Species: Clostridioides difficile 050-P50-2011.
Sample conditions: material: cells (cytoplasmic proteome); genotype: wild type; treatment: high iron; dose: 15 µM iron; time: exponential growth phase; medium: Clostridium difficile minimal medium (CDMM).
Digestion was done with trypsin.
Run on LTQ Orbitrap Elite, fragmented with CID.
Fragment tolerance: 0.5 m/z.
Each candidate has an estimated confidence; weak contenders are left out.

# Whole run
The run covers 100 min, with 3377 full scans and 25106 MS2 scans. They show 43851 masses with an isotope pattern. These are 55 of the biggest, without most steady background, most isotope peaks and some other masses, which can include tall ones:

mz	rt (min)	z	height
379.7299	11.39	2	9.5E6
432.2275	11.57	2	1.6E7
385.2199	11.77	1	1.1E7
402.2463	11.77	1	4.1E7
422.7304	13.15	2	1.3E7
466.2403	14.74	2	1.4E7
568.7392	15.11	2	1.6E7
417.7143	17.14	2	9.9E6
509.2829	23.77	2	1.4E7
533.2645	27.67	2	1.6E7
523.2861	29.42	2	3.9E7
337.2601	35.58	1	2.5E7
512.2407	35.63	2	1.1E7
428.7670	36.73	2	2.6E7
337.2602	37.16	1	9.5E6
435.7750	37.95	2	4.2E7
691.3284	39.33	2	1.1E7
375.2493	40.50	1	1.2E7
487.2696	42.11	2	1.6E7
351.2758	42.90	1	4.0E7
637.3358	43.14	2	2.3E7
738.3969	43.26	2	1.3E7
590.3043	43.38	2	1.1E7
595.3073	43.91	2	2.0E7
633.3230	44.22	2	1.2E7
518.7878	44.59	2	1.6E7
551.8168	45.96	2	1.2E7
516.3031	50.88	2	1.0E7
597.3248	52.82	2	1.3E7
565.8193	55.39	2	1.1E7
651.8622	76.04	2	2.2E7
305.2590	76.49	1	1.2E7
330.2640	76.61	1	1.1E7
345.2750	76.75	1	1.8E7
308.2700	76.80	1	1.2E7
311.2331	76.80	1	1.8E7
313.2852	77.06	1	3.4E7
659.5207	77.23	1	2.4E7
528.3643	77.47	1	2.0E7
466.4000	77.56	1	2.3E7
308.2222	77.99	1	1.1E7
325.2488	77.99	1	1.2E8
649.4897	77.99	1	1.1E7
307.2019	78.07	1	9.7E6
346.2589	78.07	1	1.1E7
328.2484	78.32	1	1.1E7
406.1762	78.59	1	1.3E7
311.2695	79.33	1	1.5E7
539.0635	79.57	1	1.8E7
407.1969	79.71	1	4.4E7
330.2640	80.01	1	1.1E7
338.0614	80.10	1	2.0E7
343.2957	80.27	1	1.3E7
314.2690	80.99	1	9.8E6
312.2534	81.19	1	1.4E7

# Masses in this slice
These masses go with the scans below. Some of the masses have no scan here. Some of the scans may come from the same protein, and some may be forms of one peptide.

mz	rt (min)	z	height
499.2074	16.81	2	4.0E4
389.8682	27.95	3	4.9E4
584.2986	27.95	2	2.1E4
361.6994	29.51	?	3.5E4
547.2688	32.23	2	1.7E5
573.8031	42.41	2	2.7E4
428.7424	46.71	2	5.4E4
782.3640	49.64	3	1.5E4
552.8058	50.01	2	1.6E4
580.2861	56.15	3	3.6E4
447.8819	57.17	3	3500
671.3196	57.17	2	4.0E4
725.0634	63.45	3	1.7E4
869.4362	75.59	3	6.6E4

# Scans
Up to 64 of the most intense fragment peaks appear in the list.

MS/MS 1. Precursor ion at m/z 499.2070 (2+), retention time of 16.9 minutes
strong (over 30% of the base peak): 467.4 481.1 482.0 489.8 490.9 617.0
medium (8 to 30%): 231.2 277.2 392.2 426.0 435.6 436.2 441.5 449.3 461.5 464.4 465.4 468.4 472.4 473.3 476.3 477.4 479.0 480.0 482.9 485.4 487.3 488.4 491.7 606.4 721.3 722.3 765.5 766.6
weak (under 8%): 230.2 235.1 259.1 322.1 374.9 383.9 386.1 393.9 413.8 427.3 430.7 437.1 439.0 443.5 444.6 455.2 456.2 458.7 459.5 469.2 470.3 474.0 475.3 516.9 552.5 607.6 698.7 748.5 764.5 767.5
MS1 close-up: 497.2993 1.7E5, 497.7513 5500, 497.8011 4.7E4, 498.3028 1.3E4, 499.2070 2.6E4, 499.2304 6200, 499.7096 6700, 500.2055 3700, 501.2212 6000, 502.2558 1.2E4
Possible peptides: {"M(ox)EDGINM(ox)R": "99%"}
Source protein: Iron ABC transporter permease (KRQ00_002376, A0A9P3YSC1)
Identified fragments: [(322.1, "y2"), (436.2, "y3"), (606.4, "y5"), (721.3, "y6"), (277.2, "b2"), (392.2, "b3"), (449.3, "b4"), (259.1, "b2-H2O"), (489.8, "p-H2O++"), (437.1, "y3 iso1"), (607.6, "y5 iso1"), (722.3, "y6 iso1")]

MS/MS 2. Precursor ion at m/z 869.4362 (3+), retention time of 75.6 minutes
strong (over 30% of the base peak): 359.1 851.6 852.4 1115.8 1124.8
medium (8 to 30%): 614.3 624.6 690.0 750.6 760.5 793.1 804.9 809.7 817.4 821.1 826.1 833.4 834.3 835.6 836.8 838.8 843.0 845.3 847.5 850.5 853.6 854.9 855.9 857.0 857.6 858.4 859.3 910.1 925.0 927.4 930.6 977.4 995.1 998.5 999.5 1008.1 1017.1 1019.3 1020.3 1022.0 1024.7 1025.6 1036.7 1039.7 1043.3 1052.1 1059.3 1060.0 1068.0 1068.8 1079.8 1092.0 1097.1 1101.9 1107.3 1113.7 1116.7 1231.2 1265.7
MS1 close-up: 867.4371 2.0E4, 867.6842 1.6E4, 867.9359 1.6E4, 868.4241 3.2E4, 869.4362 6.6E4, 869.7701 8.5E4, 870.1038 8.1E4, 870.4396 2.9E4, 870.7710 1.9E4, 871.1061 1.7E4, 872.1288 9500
Possible peptides: {"IPVTPDGQTGLSVLETYM(ox)ESLPDK": "90%"}
Source protein: Putative pilin protein (BN1095_610041, A0A069ANN2)
Identified fragments: [(359.1, "y3"), (835.6, "y7"), (998.5, "y8"), (821.1, "y14++"), (1079.8, "b11"), (1265.7, "b13"), (690.0, "b14++"), (1024.7, "b19++"), (1124.8, "b21++"), (1115.8, "b21-H2O++"), (999.5, "y8 iso1")]

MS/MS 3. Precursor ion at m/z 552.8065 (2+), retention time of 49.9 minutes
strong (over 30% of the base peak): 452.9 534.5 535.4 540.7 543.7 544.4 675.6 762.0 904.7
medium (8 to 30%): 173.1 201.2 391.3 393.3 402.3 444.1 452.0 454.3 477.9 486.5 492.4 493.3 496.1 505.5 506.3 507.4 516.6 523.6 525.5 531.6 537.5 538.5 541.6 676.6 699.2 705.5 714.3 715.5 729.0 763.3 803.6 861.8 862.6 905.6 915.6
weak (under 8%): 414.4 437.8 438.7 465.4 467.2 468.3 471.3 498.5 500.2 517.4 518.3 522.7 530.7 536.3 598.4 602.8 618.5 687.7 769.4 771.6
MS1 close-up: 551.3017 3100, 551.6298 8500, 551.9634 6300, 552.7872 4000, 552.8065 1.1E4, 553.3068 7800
Possible peptides: {"SITQGLNFPK": "99%"}
Source protein: Putative Na(+)/H(+) antiporter (BN1095_250057, A0A031WB01)
Identified fragments: [(391.3, "y3"), (505.5, "y4"), (618.5, "y5"), (675.6, "y6"), (803.6, "y7"), (904.7, "y8"), (452.9, "y8++"), (201.2, "b2"), (714.3, "b7"), (861.8, "b8"), (173.1, "a2"), (402.3, "a4 or y7++"), (543.7, "p-H2O++"), (676.6, "y6 iso1"), (905.6, "y8 iso1")]

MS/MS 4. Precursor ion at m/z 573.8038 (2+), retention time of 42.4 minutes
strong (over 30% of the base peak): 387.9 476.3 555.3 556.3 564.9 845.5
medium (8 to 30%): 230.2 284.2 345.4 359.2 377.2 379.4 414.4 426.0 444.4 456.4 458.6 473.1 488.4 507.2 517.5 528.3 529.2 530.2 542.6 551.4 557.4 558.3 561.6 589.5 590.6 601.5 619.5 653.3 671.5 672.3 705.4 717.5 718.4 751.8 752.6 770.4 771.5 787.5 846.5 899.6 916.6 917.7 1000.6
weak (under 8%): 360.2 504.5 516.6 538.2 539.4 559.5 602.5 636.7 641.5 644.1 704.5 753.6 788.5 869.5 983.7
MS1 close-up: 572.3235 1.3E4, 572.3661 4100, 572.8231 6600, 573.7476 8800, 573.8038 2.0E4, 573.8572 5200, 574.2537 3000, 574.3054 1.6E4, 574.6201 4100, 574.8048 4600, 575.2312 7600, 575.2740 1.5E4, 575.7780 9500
Possible peptides: {"DSVQQLVETK": "99%"}
Source protein: Putative Na(+)/H(+) antiporter (BN1095_250057, A0A031WB01)
Identified fragments: [(377.2, "y3"), (476.3, "y4"), (589.5, "y5"), (717.5, "y6"), (845.5, "y7"), (473.1, "y8++"), (516.6, "y9++"), (671.5, "b6"), (770.4, "b7"), (899.6, "b8"), (1000.6, "b9"), (230.2, "y2-H2O"), (284.2, "b3-H2O"), (752.6, "b7-H2O"), (983.7, "b9-NH3"), (359.2, "y3-H2O or y6++"), (564.9, "p-H2O++"), (718.4, "y6 iso1"), (753.6, "b7-H2O iso1"), (771.5, "b7 iso1"), (846.5, "y7 iso1")]

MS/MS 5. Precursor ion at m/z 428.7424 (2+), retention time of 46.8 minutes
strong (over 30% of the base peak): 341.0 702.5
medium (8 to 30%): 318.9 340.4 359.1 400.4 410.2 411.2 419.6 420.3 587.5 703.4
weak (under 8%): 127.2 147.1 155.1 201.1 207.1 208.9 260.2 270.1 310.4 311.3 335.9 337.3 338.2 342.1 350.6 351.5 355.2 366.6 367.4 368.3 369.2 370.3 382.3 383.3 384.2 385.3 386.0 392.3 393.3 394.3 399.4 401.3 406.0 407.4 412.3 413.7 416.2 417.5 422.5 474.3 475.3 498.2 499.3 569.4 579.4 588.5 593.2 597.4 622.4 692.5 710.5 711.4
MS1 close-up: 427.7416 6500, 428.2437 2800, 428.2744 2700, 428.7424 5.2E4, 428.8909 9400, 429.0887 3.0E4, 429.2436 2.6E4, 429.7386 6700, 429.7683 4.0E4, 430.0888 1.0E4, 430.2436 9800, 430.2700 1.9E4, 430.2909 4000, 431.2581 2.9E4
Possible peptides: {"GPDLDVLK": "99%"}
Source protein: Multidrug efflux pump (CD630_24070, Q181Y9)
Identified fragments: [(147.1, "y1"), (260.2, "y2"), (359.1, "y3"), (474.3, "y4"), (587.5, "y5"), (702.5, "y6"), (400.4, "y7++"), (155.1, "b2"), (270.1, "b3"), (383.3, "b4"), (498.2, "b5"), (597.4, "b6"), (710.5, "b7"), (341.0, "y3-H2O"), (127.2, "a2"), (355.2, "a4"), (419.6, "p-H2O++"), (475.3, "y4 iso1"), (499.3, "b5 iso1"), (588.5, "y5 iso1"), (703.4, "y6 iso1"), (711.4, "b7 iso1")]

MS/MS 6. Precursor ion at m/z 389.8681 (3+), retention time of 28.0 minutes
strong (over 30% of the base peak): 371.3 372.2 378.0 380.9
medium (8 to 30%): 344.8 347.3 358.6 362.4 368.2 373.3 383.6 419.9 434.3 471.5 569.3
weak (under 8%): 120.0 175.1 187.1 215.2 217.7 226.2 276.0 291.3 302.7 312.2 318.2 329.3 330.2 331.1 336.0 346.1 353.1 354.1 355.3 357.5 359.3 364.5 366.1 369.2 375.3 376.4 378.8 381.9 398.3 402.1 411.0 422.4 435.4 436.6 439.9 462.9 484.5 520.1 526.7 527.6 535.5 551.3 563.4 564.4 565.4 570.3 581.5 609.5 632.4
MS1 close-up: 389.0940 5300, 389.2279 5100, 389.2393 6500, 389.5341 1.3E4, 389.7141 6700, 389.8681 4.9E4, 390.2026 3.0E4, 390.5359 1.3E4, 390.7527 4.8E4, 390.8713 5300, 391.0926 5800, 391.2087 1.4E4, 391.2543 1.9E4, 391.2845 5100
Possible peptides: {"EAEKEFSSIK": "99%"}
Source protein: Multidrug efflux pump (CD630_24070, Q181Y9)
Identified fragments: [(347.3, "y3"), (434.3, "y4"), (581.5, "y5"), (419.9, "y7++"), (569.3, "b5-H2O"), (358.6, "b6-H2O++"), (120.0, "Imm-F"), (435.4, "y4 iso1"), (570.3, "b5-H2O iso1")]

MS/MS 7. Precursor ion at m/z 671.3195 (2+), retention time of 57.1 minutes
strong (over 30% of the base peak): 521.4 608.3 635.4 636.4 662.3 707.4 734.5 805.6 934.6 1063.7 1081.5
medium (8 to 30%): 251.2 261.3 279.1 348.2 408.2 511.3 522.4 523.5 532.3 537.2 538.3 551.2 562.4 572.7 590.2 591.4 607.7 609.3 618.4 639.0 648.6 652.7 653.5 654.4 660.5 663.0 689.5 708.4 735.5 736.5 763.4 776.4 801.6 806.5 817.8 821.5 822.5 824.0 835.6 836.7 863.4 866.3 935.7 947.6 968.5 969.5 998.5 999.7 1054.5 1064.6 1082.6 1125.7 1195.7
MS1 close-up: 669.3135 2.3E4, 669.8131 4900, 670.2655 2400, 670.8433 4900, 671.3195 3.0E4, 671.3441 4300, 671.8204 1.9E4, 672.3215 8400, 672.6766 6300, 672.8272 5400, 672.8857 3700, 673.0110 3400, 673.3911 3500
Possible peptides: {"DYEEAVNFINK": "99%"}
Source protein: Protein of uncharacterized function (DUF3186) (SAMEA1402366_00493, A0AB74QZC5)
Identified fragments: [(261.3, "y2"), (521.4, "y4"), (635.4, "y5"), (734.5, "y6"), (805.6, "y7"), (934.6, "y8"), (1063.7, "y9"), (532.3, "y9++"), (279.1, "b2"), (408.2, "b3"), (537.2, "b4"), (608.3, "b5"), (707.4, "b6"), (821.5, "b7"), (968.5, "b8"), (1081.5, "b9"), (1195.7, "b10"), (618.4, "y5-NH3"), (590.2, "b5-H2O"), (251.2, "a2"), (662.3, "p-H2O++"), (522.4, "y4 iso1"), (538.3, "b4 iso1"), (609.3, "b5 iso1"), (636.4, "y5 iso1"), (708.4, "b6 iso1"), (735.5, "y6 iso1"), (806.5, "y7 iso1"), (822.5, "b7 iso1"), (935.7, "y8 iso1"), (969.5, "b8 iso1"), (1064.6, "y9 iso1"), (1082.6, "b9 iso1")]

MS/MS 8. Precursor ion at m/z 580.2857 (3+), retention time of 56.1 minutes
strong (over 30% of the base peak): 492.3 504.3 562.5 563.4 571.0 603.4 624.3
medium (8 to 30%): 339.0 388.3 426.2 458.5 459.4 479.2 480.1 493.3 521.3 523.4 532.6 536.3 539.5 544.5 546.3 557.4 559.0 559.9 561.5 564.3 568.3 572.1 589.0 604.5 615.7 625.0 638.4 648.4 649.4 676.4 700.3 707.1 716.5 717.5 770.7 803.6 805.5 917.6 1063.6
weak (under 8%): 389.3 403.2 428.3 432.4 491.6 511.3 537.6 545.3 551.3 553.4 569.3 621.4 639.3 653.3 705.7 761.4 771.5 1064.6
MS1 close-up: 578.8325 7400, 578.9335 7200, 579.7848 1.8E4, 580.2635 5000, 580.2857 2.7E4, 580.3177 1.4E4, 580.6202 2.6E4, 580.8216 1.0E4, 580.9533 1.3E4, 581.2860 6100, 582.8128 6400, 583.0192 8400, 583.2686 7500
Possible peptides: {"AQEYGVNTAEIAGM(ox)LR": "90%"}
Source protein: Multidrug efflux pump (CD630_24070, Q181Y9)
Identified fragments: [(492.3, "y4"), (563.4, "y5"), (676.4, "y6"), (339.0, "y6++"), (805.5, "y7"), (403.2, "y7++"), (770.7, "y14++"), (648.4, "b6"), (432.4, "b8++"), (1063.6, "b10"), (532.6, "b10++"), (589.0, "b11++"), (761.4, "y14-H2O++"), (523.4, "b10-H2O++"), (521.3, "a5"), (546.3, "y10++ or y5-NH3"), (624.3, "y12++ or b12++"), (493.3, "y4 iso1"), (564.3, "y5 iso1"), (1064.6, "b10 iso1")]

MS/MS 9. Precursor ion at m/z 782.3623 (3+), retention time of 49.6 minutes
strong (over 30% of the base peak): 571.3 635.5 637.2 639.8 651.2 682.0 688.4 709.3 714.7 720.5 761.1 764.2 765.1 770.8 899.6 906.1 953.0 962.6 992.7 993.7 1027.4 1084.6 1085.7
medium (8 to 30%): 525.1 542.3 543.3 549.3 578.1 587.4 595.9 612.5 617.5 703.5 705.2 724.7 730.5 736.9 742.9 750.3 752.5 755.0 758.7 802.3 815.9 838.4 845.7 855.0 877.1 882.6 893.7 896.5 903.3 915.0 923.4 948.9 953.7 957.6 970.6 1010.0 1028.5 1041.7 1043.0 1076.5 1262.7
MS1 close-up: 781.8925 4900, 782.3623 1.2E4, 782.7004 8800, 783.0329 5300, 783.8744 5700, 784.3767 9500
Possible peptides: {"INVSQNSSVM(ox)GGAGGADFTLEM(ox)K": "99%"}
Source protein: Multidrug efflux pump (CD630_24070, Q181Y9)
Identified fragments: [(637.2, "y5"), (899.6, "y7"), (970.6, "y8"), (1027.4, "y9"), (1084.6, "y10"), (635.5, "y13++"), (709.3, "y14++"), (758.7, "y15++"), (1010.0, "y20++"), (542.3, "b5"), (1076.5, "b10"), (595.9, "b12++"), (688.4, "b15++"), (855.0, "b18++"), (953.0, "b20-H2O++"), (802.3, "y16++ or a8"), (1028.5, "y9 iso1"), (1085.7, "y10 iso1")]

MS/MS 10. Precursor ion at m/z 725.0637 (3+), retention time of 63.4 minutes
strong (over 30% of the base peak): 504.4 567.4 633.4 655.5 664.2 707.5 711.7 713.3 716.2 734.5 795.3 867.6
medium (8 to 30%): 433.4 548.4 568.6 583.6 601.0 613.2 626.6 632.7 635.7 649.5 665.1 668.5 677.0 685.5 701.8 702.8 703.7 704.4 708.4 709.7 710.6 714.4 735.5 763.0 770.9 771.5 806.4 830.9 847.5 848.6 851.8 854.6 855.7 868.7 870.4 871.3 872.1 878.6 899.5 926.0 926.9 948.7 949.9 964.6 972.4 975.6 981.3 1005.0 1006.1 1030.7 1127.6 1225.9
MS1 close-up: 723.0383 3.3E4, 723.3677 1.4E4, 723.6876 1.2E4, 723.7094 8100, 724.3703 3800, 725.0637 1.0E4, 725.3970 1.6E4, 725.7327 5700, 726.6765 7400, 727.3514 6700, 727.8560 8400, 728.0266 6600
Possible peptides: {"LVLQIGTNTEGVTLTEAQSAK": "90%"}
Source protein: Putative pilin protein (BN1095_610041, A0A069ANN2)
Identified fragments: [(433.4, "y4"), (504.4, "y5"), (633.4, "y6"), (734.5, "y7"), (847.5, "y8"), (948.7, "y9"), (981.3, "y19++"), (1030.7, "y20++"), (567.4, "b5"), (664.2, "b13++"), (871.3, "b17++"), (707.5, "b7-H2O"), (711.7, "b14-H2O++"), (735.5, "y7 iso1"), (848.6, "y8 iso1")]

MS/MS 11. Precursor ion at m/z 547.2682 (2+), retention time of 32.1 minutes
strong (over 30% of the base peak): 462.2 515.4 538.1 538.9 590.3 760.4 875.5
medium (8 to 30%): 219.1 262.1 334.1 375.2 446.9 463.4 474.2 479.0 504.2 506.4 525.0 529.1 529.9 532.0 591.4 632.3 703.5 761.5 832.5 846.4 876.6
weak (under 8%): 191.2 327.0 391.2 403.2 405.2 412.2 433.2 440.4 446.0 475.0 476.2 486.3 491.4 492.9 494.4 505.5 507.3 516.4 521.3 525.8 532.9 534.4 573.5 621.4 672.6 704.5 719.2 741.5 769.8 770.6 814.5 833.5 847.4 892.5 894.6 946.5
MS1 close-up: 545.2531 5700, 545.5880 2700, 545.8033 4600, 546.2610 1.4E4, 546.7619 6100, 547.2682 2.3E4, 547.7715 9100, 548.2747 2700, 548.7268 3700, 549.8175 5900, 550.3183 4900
Possible peptides: {"M(ox)ADGLQSISR": "99%"}
Source protein: Multidrug efflux pump (CD630_24070, Q181Y9)
Identified fragments: [(262.1, "y2"), (375.2, "y3"), (462.2, "y4"), (590.3, "y5"), (703.5, "y6"), (760.4, "y7"), (875.5, "y8"), (946.5, "y9"), (219.1, "b2"), (334.1, "b3"), (391.2, "b4"), (504.2, "b5"), (632.3, "b6"), (719.2, "b7"), (832.5, "b8"), (486.3, "b5-H2O"), (814.5, "b8-H2O"), (191.2, "a2"), (476.2, "a5"), (538.1, "p-H2O++"), (463.4, "y4 iso1"), (591.4, "y5 iso1"), (761.5, "y7 iso1"), (833.5, "b8 iso1"), (876.6, "y8 iso1")]

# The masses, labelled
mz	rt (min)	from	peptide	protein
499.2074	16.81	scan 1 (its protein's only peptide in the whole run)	M(ox)EDGINM(ox)R	Iron ABC transporter permease (A0A9P3YSC1) (rests on one peptide)
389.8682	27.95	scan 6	EAEKEFSSIK	Multidrug efflux pump (Q181Y9)
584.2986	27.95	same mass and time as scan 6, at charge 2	EAEKEFSSIK	Multidrug efflux pump (Q181Y9)
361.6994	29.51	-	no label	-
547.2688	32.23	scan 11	M(ox)ADGLQSISR	Multidrug efflux pump (Q181Y9)
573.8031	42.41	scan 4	DSVQQLVETK	Putative Na(+)/H(+) antiporter (A0A031WB01)
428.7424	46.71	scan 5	GPDLDVLK	Multidrug efflux pump (Q181Y9)
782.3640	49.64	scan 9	INVSQNSSVM(ox)GGAGGADFTLEM(ox)K	Multidrug efflux pump (Q181Y9)
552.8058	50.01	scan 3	SITQGLNFPK	Putative Na(+)/H(+) antiporter (A0A031WB01)
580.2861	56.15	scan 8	AQEYGVNTAEIAGM(ox)LR	Multidrug efflux pump (Q181Y9)
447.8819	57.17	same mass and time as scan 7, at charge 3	DYEEAVNFINK	Protein of uncharacterized function (DUF3186) (A0AB74QZC5)
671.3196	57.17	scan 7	DYEEAVNFINK	Protein of uncharacterized function (DUF3186) (A0AB74QZC5)
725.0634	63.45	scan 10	LVLQIGTNTEGVTLTEAQSAK	Putative pilin protein (A0A069ANN2)
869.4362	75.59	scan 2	IPVTPDGQTGLSVLETYM(ox)ESLPDK	Putative pilin protein (A0A069ANN2)

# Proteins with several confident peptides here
- Scans 2 and 10: 2 peptides of Putative pilin protein (BN1095_610041, A0A069ANN2). These scans cover residues 66-89 and 105-125 of its 171 residues.
- Scans 3 and 4: 2 peptides of Putative Na(+)/H(+) antiporter (BN1095_250057, A0A031WB01). These scans cover residues 132-141 and 647-656 of its 680 residues.
- Scans 5, 6, 8, 9 and 11: 5 peptides of Multidrug efflux pump (CD630_24070, Q181Y9). These scans cover residues 641-671, 676-685, 710-725 and 783-792 of its 1044 residues.